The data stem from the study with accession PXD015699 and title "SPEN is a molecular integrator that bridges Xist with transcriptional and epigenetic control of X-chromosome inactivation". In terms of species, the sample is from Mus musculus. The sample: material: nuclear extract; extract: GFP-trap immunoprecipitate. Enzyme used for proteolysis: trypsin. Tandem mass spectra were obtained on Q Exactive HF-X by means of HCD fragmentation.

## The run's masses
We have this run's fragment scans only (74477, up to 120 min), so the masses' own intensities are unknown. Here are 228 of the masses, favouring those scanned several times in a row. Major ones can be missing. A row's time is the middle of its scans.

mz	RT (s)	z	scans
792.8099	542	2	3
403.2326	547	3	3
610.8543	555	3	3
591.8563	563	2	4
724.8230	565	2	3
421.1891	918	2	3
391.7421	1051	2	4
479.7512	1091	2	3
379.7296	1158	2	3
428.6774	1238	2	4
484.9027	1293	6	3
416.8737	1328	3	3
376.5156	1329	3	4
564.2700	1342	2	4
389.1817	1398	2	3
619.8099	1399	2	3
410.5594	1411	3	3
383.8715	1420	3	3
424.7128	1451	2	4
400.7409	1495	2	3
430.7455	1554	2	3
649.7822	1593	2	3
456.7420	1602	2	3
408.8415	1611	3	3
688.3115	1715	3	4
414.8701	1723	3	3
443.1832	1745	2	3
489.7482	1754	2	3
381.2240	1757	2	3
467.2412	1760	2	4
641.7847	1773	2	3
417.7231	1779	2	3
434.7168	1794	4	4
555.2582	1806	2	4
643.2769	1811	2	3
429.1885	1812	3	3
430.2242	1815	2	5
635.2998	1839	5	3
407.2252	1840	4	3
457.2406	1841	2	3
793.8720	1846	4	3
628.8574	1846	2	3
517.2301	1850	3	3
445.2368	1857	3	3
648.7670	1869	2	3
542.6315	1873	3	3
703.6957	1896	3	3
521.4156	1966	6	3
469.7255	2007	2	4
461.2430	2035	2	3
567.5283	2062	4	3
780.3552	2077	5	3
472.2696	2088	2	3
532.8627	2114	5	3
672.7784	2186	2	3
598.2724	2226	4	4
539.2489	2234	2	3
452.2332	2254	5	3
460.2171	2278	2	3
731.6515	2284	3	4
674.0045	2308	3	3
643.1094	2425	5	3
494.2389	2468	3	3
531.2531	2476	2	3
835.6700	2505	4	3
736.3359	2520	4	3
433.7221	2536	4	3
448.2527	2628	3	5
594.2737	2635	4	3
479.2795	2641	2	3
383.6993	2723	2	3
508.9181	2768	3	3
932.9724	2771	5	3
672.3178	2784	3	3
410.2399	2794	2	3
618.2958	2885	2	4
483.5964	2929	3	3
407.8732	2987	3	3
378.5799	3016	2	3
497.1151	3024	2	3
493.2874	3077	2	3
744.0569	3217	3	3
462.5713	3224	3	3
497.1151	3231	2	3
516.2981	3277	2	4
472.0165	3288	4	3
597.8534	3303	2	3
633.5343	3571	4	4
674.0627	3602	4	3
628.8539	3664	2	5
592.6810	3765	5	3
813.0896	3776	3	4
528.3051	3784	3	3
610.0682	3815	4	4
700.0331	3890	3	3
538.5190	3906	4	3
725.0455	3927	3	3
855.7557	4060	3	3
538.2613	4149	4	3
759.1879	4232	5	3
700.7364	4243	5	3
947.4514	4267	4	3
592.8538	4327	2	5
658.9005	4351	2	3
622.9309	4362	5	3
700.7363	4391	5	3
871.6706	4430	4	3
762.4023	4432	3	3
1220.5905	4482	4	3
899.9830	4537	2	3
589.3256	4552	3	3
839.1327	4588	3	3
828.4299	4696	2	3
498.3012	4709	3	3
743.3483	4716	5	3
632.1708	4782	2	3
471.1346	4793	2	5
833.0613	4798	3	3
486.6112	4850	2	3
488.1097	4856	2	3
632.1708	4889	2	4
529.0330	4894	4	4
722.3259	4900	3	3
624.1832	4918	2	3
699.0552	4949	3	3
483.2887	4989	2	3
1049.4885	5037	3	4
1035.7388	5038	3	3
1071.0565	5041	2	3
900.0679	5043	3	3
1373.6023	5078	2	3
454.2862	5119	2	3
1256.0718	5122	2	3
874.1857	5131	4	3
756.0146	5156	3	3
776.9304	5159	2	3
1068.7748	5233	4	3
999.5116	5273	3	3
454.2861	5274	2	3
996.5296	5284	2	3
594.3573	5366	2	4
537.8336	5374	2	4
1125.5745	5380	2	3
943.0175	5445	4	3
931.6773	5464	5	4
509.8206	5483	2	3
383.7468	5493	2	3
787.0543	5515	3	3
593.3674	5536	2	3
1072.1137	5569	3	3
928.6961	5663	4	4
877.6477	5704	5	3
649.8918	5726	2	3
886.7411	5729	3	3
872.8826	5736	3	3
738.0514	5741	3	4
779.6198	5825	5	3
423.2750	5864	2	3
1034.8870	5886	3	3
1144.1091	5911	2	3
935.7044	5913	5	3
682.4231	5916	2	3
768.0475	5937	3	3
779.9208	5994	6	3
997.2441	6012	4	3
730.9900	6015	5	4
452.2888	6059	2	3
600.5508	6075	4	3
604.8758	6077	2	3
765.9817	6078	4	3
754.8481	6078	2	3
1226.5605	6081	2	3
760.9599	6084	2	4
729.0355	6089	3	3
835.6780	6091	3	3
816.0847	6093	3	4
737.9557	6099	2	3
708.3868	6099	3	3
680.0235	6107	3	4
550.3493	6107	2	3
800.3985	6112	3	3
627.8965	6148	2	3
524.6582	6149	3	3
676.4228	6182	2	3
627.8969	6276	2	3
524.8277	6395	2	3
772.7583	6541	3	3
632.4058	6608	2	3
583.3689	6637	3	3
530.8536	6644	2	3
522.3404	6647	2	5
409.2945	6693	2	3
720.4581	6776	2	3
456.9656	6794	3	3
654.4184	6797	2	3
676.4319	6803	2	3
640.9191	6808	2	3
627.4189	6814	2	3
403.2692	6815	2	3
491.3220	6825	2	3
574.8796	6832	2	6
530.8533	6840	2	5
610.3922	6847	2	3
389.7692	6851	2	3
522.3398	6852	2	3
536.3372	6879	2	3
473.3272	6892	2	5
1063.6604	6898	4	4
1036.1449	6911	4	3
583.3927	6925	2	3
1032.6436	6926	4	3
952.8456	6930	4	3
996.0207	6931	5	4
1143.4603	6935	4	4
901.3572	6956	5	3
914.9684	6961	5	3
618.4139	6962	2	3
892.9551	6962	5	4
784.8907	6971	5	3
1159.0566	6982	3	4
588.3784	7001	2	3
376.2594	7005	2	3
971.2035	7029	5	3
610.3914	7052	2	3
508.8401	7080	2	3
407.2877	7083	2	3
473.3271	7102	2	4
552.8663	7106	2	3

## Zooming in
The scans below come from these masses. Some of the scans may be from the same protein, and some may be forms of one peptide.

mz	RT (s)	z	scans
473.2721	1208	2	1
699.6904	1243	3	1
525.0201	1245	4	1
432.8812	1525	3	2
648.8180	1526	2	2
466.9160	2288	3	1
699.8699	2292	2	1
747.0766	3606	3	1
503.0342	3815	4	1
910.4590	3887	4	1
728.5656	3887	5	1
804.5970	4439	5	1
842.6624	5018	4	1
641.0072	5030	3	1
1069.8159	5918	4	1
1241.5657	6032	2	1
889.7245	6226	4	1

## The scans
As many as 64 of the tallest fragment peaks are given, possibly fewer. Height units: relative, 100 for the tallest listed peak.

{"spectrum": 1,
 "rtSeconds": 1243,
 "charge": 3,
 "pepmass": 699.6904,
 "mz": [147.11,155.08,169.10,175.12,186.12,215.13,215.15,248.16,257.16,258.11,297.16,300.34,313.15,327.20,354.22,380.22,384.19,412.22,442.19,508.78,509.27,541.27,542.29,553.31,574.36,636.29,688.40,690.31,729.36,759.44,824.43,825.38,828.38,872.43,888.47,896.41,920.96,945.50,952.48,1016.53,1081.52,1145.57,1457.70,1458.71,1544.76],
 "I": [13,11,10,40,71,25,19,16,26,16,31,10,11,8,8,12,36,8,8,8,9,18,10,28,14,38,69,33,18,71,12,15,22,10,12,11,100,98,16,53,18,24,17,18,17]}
Interpreted peaks:
147.11,y(1)
248.16,y(2)
574.36,y(5)
688.40,y(7)
759.44,y(8)
380.22,y(8)(2+)
888.47,y(9)
945.50,y(10)
1016.53,y(11)
508.78,y(11)(2+)
1145.57,y(12)
1457.70,y(15)
729.36,y(15)(2+)
1544.76,y(16)
872.43,y(18)(2+)
920.96,y(19)(2+)
257.16,b(3)
354.22,b(4)
553.31,b(6)
824.43,b(9)
952.48,b(10)
1081.52,b(11)
541.27,b(11)(2+)
828.38,y(17)-17(2+)
169.10,b(4)-17(2+)
155.08,internal GP
186.12,internal GK
258.11,internal QE
297.16,internal PAQ
313.15,internal QSP
327.20,internal PTK
384.19,internal PAQS
442.19,internal PSQE
1458.71,y(15) M+1
Match: AGKPAQSPSQEAGEAGGPTKTK [almost certain, 99%]

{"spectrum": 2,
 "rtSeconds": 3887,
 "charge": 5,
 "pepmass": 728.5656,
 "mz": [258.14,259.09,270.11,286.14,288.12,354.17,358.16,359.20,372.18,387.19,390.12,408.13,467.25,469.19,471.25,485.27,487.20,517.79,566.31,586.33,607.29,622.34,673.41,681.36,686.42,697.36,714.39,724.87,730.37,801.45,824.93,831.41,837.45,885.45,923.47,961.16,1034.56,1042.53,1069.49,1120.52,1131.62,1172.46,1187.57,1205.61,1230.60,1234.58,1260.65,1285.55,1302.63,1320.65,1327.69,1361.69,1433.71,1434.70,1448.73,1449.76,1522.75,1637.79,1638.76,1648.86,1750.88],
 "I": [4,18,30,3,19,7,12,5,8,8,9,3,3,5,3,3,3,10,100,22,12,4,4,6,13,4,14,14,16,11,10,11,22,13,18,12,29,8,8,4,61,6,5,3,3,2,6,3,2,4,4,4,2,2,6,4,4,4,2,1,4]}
Interpreted peaks:
1034.56,y(8)
517.79,y(8)(2+)
1131.62,y(9)
566.31,y(9)(2+)
1260.65,y(10)
1361.69,y(11)
681.36,y(11)(2+)
1448.73,y(12)
724.87,y(12)(2+)
1648.86,y(14)
824.93,y(14)(2+)
923.47,y(24)(3+)
961.16,y(25)(3+)
288.12,b(3)
387.19,b(4)
258.14,y(2)-17
270.11,b(3)-18
259.09,internal EE
286.14,internal LDG
354.17,internal EEI-18
358.16,internal EVE
372.18,internal EEI
Match: ASEVEEILDGNDEKYKAVSISTEPPTYLREQK [highly likely, 90%]

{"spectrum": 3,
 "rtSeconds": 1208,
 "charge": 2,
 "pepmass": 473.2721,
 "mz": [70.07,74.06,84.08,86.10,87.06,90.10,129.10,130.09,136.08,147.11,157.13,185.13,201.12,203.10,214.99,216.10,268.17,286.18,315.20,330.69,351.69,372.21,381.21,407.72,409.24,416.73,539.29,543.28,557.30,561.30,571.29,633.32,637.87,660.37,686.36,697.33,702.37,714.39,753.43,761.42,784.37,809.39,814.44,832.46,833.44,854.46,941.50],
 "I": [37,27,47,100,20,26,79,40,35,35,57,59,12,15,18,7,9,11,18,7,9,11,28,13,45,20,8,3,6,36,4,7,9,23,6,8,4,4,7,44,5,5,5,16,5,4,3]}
Interpreted peaks:
147.11,y(1)
561.30,y(4)
660.37,y(5)
330.69,y(5)(2+)
761.42,y(6)
381.21,y(6)(2+)
416.73,y(7)(2+)
185.13,b(2)
286.18,b(3)
129.10,y(1)-18
130.09,y(1)-17
372.21,y(6)-18(2+)
814.44,y(7)-18
407.72,y(7)-18(2+)
268.17,b(3)-18
157.13,a(2)
201.12,internal TV
74.06,imm. T
84.08,imm. K-17
86.10,imm. L/I
Match: LATVEERK [almost certain, 98%]

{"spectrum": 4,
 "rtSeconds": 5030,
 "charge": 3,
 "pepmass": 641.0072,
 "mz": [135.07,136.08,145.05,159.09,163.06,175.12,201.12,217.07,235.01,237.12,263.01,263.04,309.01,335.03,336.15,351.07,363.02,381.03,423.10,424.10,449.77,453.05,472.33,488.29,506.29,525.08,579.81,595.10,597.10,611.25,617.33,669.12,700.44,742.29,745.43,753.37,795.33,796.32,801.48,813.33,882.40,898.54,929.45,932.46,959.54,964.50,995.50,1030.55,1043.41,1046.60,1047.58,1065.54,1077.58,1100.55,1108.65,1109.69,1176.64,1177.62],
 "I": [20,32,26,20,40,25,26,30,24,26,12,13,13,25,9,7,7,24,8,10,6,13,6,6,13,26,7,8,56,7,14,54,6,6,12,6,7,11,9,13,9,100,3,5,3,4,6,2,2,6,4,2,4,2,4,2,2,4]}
Interpreted peaks:
175.12,y(1)
472.33,y(4)
700.44,y(6)
801.48,y(7)
898.54,y(8)
449.77,y(8)(2+)
336.15,b(3)
795.33,b(7)-18
796.32,b(7)-17
237.12,a(2)
136.08,imm. Y
Match: TYAFSENPLPTVEIAIR [highly likely, 90%]

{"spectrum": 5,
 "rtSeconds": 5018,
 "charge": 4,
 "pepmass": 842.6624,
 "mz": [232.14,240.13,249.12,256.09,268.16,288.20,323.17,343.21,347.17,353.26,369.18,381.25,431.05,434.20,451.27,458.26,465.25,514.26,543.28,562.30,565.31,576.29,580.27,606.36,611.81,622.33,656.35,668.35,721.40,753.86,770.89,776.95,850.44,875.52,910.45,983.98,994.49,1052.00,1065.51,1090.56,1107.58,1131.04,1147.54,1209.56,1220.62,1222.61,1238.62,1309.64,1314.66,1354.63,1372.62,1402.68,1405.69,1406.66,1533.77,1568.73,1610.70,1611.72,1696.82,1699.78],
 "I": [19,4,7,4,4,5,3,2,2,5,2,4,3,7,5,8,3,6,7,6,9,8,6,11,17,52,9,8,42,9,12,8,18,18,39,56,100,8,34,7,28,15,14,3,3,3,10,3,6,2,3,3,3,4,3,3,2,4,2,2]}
Interpreted peaks:
288.20,y(2)
451.27,y(3)
565.31,y(4)
622.33,y(5)
721.40,y(6)
850.44,y(7)
994.49,y(9)
1107.58,y(10)
1238.62,y(11)
249.12,b(2)
434.20,b(4)
562.30,b(5)
910.45,b(16)(2+)
983.98,b(17)(2+)
1065.51,b(18)(2+)
1131.04,b(19)(2+)
1090.56,y(10)-17
1220.62,y(11)-18
Match: TFGQKPVKFQLEDDGEFYMIGSEVGNYLR [almost certain, 99%]

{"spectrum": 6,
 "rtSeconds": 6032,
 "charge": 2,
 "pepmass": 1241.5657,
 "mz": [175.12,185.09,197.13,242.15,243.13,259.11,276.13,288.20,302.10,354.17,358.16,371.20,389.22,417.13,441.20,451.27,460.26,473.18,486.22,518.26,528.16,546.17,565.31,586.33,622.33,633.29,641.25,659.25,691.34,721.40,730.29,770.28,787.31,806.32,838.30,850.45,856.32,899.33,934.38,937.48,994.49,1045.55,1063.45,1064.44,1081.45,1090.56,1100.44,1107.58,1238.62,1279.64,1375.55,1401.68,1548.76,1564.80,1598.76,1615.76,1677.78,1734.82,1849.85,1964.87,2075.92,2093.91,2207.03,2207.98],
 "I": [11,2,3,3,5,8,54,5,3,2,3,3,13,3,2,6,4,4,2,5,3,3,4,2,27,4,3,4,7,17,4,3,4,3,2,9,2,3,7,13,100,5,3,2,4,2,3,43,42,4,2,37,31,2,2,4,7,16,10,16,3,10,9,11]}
Compared with scan 5, the neutral mass is about 885.50 Da lighter. Shared peaks include scan 5's y(3), y(4), y(5), y(6), y(7), y(9), y(10) and y(11).
Interpreted peaks:
175.12,y(1)
288.20,y(2)
451.27,y(3)
565.31,y(4)
622.33,y(5)
721.40,y(6)
850.45,y(7)
937.48,y(8)
994.49,y(9)
1107.58,y(10)
1238.62,y(11)
1401.68,y(12)
1548.76,y(13)
1677.78,y(14)
1734.82,y(15)
1849.85,y(16)
1964.87,y(17)
2093.91,y(18)
276.13,b(2)
389.22,b(3)
518.26,b(4)
633.29,b(5)
934.38,b(8)
1081.45,b(9)
1375.55,b(11)
1090.56,y(10)-17
2075.92,y(18)-18
259.11,b(2)-17
1063.45,b(9)-18
242.15,internal QL
243.13,internal LE
302.10,internal DGE
358.16,internal LED
417.13,internal EDDG
486.22,internal QLED
Match: FQLEDDGEFYMIGSEVGNYLR [almost certain, 99%]

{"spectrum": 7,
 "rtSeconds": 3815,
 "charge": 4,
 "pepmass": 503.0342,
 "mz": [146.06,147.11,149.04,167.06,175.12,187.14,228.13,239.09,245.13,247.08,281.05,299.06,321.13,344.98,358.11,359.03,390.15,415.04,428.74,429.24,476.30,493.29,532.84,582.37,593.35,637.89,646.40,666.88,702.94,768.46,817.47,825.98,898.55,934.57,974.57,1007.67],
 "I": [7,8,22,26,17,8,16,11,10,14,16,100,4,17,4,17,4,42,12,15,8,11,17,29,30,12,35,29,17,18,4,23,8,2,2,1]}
Interpreted peaks:
175.12,y(1)
476.30,y(7)(2+)
532.84,y(8)(2+)
582.37,y(9)(2+)
646.40,y(10)(2+)
702.94,y(11)(2+)
768.46,y(12)(2+)
825.98,y(13)(2+)
228.13,b(2)
637.89,y(10)-17(2+)
817.47,y(13)-17(2+)
Match: VQMDMLQVLLREHKLR [almost certain, 99%]

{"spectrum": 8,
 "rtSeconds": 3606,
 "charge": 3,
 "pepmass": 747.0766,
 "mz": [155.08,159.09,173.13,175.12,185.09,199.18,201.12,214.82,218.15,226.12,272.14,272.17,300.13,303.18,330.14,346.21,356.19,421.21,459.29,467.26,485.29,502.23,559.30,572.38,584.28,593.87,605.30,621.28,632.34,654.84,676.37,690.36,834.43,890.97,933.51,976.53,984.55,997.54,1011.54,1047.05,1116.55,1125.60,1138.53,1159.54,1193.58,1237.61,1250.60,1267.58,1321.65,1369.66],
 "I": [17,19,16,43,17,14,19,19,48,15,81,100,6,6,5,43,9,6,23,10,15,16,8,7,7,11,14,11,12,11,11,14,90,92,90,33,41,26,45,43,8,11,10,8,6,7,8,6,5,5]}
Interpreted peaks:
218.15,y(2)
346.21,y(4)
459.29,y(5)
572.38,y(6)
593.87,y(11)(2+)
984.55,y(20)(2+)
272.14,b(2)
584.28,b(6)
605.30,b(12)(2+)
654.84,b(13)(2+)
834.43,b(16)(2+)
890.97,b(17)(2+)
1011.54,b(20)(2+)
1047.05,b(21)(2+)
201.12,y(2)-17
155.08,internal PG
185.09,internal PS
Match: RDPGSAPSLGDRVPYVIIGAAK [highly likely, 90%]

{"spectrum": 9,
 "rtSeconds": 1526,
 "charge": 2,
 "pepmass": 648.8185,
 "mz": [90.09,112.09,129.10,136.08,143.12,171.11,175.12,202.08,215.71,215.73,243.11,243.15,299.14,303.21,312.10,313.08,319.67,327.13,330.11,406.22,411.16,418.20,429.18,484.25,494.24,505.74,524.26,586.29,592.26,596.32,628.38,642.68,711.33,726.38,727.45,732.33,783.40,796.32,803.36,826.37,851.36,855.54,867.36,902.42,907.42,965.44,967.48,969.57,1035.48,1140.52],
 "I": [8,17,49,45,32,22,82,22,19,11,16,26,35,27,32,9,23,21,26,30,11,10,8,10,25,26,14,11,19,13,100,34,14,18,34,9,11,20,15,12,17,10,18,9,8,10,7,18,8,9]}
Interpreted peaks:
175.12,y(1)
711.33,y(6)
826.37,y(7)
202.08,b(2)
586.29,b(5)
907.42,b(8)
1035.48,b(9)
965.44,y(8)-17
112.09,imm. R-17
Match: SNIRDSSFQSR [almost certain, 99%]

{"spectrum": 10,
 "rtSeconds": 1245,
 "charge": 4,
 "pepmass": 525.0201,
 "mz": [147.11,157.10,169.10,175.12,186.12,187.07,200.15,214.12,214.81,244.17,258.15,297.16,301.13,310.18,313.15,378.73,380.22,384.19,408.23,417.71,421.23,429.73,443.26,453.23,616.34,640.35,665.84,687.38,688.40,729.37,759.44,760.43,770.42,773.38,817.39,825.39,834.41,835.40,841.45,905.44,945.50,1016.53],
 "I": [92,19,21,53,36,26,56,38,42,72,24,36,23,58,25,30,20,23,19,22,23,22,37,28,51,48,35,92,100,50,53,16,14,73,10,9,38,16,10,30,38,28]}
The same neutral mass as scan 1, at another charge and at about the same time. Shared peaks include that scan's y(1), y(7), y(8), y(8)(2+), y(10), y(11) and y(15)(2+).
Interpreted peaks:
147.11,y(1)
688.40,y(7)
759.44,y(8)
380.22,y(8)(2+)
945.50,y(10)
1016.53,y(11)
729.37,y(15)(2+)
640.35,b(7)
169.10,b(4)-17(2+)
297.16,internal PAQ
313.15,internal QSP
384.19,internal PAQS
Match: AGKPAQSPSQEAGEAGGPTKTK [highly likely, 90%]

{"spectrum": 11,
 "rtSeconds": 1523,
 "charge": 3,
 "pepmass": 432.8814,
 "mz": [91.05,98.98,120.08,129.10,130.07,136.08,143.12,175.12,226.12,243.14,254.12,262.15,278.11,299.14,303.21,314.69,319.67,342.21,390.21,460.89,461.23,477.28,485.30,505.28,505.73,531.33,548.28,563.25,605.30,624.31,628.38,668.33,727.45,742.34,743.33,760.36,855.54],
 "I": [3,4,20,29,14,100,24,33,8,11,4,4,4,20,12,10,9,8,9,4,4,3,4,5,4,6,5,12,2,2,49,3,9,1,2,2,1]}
Interpreted peaks:
175.12,y(1)
262.15,y(2)
390.21,y(3)
624.31,y(5)
548.28,y(9)(2+)
605.30,y(10)(2+)
760.36,b(7)
743.33,b(7)-17
120.08,imm. F
Match: SNIRDSSFQSR [almost certain, 99%]

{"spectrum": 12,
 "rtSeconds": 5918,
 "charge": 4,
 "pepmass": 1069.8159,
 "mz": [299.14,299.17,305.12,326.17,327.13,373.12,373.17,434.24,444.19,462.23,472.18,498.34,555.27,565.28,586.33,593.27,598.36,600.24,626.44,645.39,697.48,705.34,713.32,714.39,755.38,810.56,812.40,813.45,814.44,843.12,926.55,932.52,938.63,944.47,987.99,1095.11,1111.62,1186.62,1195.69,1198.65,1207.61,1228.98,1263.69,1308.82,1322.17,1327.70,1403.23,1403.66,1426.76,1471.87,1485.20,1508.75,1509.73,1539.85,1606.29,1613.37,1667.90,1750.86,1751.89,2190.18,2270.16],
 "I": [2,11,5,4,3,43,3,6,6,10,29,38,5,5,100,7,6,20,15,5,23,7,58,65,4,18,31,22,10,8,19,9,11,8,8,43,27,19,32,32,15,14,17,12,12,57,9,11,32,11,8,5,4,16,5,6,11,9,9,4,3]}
Interpreted peaks:
498.34,y(4)
626.44,y(5)
697.48,y(6)
810.56,y(7)
938.63,y(8)
598.36,y(10)(2+)
1308.82,y(11)
1471.87,y(12)
932.52,y(15)(2+)
1095.11,y(18)(2+)
1263.69,y(21)(2+)
299.17,b(4)
462.23,b(5)
593.27,b(6)
705.34,b(13)(2+)
1508.75,b(14)
1750.86,b(16)
944.47,b(17)(2+)
987.99,b(18)(2+)
434.24,a(5)
565.28,a(6)
326.17,internal DPL
Match: GVAAYMKSEDPLFVLEHSLPIDTQYYLEQQLAKPLLR [almost certain, 99%]

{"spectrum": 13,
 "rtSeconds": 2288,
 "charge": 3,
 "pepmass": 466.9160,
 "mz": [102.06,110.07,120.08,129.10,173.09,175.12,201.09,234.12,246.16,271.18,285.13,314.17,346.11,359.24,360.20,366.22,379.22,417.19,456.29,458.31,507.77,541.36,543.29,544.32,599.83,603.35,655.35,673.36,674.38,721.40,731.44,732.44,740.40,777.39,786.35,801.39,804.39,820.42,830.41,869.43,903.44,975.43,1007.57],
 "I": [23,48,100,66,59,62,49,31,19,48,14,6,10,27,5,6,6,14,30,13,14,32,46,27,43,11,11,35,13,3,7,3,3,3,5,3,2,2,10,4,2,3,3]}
Interpreted peaks:
175.12,y(1)
541.36,y(4)
271.18,y(4)(2+)
379.22,y(6)(2+)
507.77,y(8)(2+)
543.29,y(9)(2+)
599.83,y(10)(2+)
201.09,b(2)
314.17,b(3)
740.40,y(6)-17
655.35,y(11)-18(2+)
173.09,a(2)
102.06,imm. E
Match: AELAQETDPLRR [almost certain, 99%]

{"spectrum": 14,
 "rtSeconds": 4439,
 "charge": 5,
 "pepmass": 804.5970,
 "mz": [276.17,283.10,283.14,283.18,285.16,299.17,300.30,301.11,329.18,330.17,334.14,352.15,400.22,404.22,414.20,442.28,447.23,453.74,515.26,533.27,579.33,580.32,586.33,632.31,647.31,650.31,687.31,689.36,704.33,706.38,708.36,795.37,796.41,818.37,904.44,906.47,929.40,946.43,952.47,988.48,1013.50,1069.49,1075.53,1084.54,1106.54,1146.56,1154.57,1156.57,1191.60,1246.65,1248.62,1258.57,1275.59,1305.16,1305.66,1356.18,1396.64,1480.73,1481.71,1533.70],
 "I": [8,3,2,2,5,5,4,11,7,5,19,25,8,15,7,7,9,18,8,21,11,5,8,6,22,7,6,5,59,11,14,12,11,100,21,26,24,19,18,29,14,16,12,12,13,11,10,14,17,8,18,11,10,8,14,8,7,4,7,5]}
Interpreted peaks:
276.17,y(2)
404.22,y(3)
533.27,y(4)
647.31,y(5)
704.33,y(6)
818.37,y(7)
946.43,y(8)
1275.59,y(11)
352.15,b(3)
650.31,b(6)
1480.73,b(26)(2+)
515.26,y(4)-18
687.31,y(6)-17
929.40,y(8)-17
1258.57,y(11)-17
334.14,b(3)-18
447.23,b(4)-18
632.31,b(6)-18
283.10,internal GNE-18
285.16,internal NAV
299.17,internal LNA
301.11,internal GNE
329.18,internal TLN
330.17,internal ITD
400.22,internal TLNA
Match: SYTLNAVSFHFLGEQKEDVQHSIITDLQNGNEQTR [highly likely, 90%]

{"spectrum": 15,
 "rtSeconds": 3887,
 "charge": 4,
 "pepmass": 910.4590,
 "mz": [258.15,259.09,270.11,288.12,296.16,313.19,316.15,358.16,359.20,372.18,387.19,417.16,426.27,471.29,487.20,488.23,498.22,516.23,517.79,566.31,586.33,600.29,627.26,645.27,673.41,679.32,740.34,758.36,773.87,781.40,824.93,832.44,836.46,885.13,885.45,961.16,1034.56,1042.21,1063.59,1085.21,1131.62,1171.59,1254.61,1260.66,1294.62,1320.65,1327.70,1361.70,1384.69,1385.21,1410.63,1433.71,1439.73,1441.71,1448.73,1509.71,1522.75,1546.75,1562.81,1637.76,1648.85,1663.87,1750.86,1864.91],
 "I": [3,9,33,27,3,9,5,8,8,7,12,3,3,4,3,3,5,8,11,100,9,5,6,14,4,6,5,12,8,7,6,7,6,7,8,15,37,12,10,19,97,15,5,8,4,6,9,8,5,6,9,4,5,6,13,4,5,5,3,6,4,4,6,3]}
The same neutral mass as scan 2, in a different charge state and at about the same time. The peaks in common include that scan's y(9), y(9)(2+), y(10), y(11), y(12), y(14), y(14)(2+) and y(25)(3+).
Interpreted peaks:
673.41,y(5)
836.46,y(6)
1034.56,y(8)
517.79,y(8)(2+)
1131.62,y(9)
566.31,y(9)(2+)
1260.66,y(10)
1361.70,y(11)
1448.73,y(12)
1648.85,y(14)
824.93,y(14)(2+)
885.13,y(23)(3+)
1384.69,y(24)(2+)
961.16,y(25)(3+)
288.12,b(3)
387.19,b(4)
516.23,b(5)
645.27,b(6)
758.36,b(7)
1254.61,b(23)(2+)
258.15,y(2)-17
270.11,b(3)-18
498.22,b(5)-18
627.26,b(6)-18
740.34,b(7)-18
1294.62,b(24)-17(2+)
359.20,a(4)
488.23,a(5)
259.09,internal EE
296.16,internal PPT
316.15,internal SEV
358.16,internal EVE
372.18,internal EEI
487.20,internal EVEE
Match: ASEVEEILDGNDEKYKAVSISTEPPTYLREQK [almost certain, 99%]

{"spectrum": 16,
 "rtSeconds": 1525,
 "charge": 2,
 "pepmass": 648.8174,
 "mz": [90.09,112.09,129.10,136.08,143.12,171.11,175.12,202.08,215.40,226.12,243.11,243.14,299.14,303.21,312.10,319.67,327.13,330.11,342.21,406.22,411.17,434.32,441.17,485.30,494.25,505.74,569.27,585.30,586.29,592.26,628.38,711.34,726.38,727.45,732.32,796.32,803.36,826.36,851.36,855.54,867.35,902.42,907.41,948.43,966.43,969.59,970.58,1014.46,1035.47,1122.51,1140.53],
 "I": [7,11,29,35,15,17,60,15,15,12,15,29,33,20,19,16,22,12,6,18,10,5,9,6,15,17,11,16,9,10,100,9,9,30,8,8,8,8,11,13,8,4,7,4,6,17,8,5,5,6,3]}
The same precursor as scan 9 and at about the same time. Recurring here: scan 9's b(2), b(5), b(9), y(1), y(6) and y(7).
Interpreted peaks:
175.12,y(1)
711.34,y(6)
826.36,y(7)
202.08,b(2)
586.29,b(5)
1035.47,b(9)
1122.51,b(10)
569.27,b(5)-17
112.09,imm. R-17
Match: SNIRDSSFQSR [almost certain, 99%]

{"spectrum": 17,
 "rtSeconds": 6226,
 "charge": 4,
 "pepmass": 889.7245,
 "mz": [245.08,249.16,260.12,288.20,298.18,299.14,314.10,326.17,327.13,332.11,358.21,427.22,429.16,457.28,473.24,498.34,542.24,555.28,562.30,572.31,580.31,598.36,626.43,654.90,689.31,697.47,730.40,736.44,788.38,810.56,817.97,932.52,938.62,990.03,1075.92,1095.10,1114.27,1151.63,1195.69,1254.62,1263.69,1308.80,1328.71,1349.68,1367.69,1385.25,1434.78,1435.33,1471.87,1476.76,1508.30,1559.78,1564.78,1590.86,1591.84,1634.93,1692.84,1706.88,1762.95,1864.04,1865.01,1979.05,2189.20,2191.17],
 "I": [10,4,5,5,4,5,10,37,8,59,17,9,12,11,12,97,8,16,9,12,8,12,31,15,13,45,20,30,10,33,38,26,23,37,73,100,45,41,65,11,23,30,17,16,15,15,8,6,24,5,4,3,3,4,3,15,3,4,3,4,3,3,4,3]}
Against scan 12, the neutral mass is about 720.37 Da lighter. Shared peaks include scan 12's y(7), y(8), y(10)(2+), y(11), y(12), y(15)(2+), y(18)(2+) and y(21)(2+). Shifted by that mass: scan 12's b(14) to 788.38 (b(7) here).
Interpreted peaks:
288.20,y(2)
498.34,y(4)
626.43,y(5)
697.47,y(6)
810.56,y(7)
938.62,y(8)
598.36,y(10)(2+)
1308.80,y(11)
654.90,y(11)(2+)
1471.87,y(12)
736.44,y(12)(2+)
1634.93,y(13)
817.97,y(13)(2+)
1864.04,y(15)
932.52,y(15)(2+)
1979.05,y(16)
990.03,y(16)(2+)
2189.20,y(18)
1095.10,y(18)(2+)
730.40,y(18)(3+)
1263.69,y(21)(2+)
332.11,b(3)
429.16,b(4)
542.24,b(5)
689.31,b(6)
788.38,b(7)
1367.69,b(12)
1692.84,b(15)
314.10,b(3)-18
1349.68,b(12)-18
245.08,internal ED
298.18,internal SLP
299.14,internal YY-28
326.17,internal DPL
327.13,internal YY
358.21,internal PLF
427.22,internal PIDT
457.28,internal PLFV
473.24,internal DPLF
555.28,internal PIDTQ
Match: SEDPLFVLEHSLPIDTQYYLEQQLAKPLLR [almost certain, 99%]

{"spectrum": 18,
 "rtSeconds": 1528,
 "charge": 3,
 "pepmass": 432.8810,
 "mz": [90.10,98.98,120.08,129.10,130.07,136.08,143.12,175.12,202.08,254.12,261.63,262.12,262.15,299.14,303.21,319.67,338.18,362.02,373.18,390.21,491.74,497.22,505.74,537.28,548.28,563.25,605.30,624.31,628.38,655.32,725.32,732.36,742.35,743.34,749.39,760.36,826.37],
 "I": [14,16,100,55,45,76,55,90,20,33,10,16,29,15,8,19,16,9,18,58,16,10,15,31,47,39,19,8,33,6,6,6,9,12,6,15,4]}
The same neutral mass as scan 16, at another charge and at about the same time. Recurring here: that scan's b(2), y(1) and y(7).
Interpreted peaks:
175.12,y(1)
262.15,y(2)
390.21,y(3)
537.28,y(4)
624.31,y(5)
826.37,y(7)
491.74,y(8)(2+)
548.28,y(9)(2+)
605.30,y(10)(2+)
202.08,b(2)
760.36,b(7)
373.18,y(3)-17
655.32,b(6)-18
742.35,b(7)-18
743.34,b(7)-17
732.36,a(7)
120.08,imm. F
Match: SNIRDSSFQSR [almost certain, 99%]

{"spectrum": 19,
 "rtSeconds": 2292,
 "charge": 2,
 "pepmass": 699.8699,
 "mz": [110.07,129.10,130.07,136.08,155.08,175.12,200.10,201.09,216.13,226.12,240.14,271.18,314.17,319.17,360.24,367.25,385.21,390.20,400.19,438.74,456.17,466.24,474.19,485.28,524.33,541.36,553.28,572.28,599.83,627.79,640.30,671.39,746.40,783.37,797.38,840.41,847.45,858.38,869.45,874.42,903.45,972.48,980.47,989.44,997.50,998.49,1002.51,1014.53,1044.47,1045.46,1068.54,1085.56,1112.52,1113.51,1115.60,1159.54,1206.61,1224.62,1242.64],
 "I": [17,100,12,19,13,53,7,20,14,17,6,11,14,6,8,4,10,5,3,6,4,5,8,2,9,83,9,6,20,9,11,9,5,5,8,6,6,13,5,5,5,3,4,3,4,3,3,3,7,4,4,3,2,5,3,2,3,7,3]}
The same neutral mass as scan 13, in a different charge state and at about the same time. Recurring here: scan 13's b(2), b(3), y(1), y(4) and y(10)(2+).
Interpreted peaks:
175.12,y(1)
541.36,y(4)
1014.53,y(8)
1085.56,y(9)
599.83,y(10)(2+)
201.09,b(2)
314.17,b(3)
385.21,b(4)
858.38,b(8)
1224.62,b(11)
524.33,y(4)-17
869.45,y(7)-17
997.50,y(8)-17
1068.54,y(9)-17
1206.61,b(11)-18
367.25,internal PLR
474.19,internal QETD
Match: AELAQETDPLRR [highly likely, 90%]

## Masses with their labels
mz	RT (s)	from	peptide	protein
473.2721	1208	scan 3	LATVEERK	Smarcb1
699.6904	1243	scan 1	AGKPAQSPSQEAGEAGGPTKTK	Abl1
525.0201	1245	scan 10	AGKPAQSPSQEAGEAGGPTKTK	Abl1
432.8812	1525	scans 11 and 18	SNIRDSSFQSR	Pold1
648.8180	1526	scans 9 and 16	SNIRDSSFQSR	Pold1
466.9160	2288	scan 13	AELAQETDPLRR	Pold1
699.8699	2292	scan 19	AELAQETDPLRR	Pold1
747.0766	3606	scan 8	RDPGSAPSLGDRVPYVIIGAAK	Pold1
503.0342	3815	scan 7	VQMDMLQVLLREHKLR	Pold1
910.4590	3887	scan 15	ASEVEEILDGNDEKYKAVSISTEPPTYLREQK	Smarcb1
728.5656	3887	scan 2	ASEVEEILDGNDEKYKAVSISTEPPTYLREQK	Smarcb1
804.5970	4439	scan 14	SYTLNAVSFHFLGEQKEDVQHSIITDLQNGNEQTR	Pold1
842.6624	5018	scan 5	TFGQKPVKFQLEDDGEFYMIGSEVGNYLR	Smarcb1
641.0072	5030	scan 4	TYAFSENPLPTVEIAIR	Smarcb1
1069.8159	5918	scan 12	GVAAYMKSEDPLFVLEHSLPIDTQYYLEQQLAKPLLR	Pold1
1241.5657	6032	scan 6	FQLEDDGEFYMIGSEVGNYLR	Smarcb1
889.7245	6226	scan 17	SEDPLFVLEHSLPIDTQYYLEQQLAKPLLR	Pold1

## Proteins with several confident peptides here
- Scans 2, 3, 4, 5, 6 and 15: 5 peptides of SWI/SNF-related matrix-associated actin-dependent regulator of chromatin subfamily B member 1 (Smarcb1, Q9Z0H3). These scans cover residues 9-37, 54-61, 93-124 and 325-341 of its 385 residues.
- Scans 7, 8, 9, 11, 12, 13, 14, 16, 17, 18 and 19: 7 peptides of DNA polymerase delta catalytic subunit (Pold1, P52431). These scans cover residues 427-437, 453-503, 670-681 and 908-966 of its 1105 residues.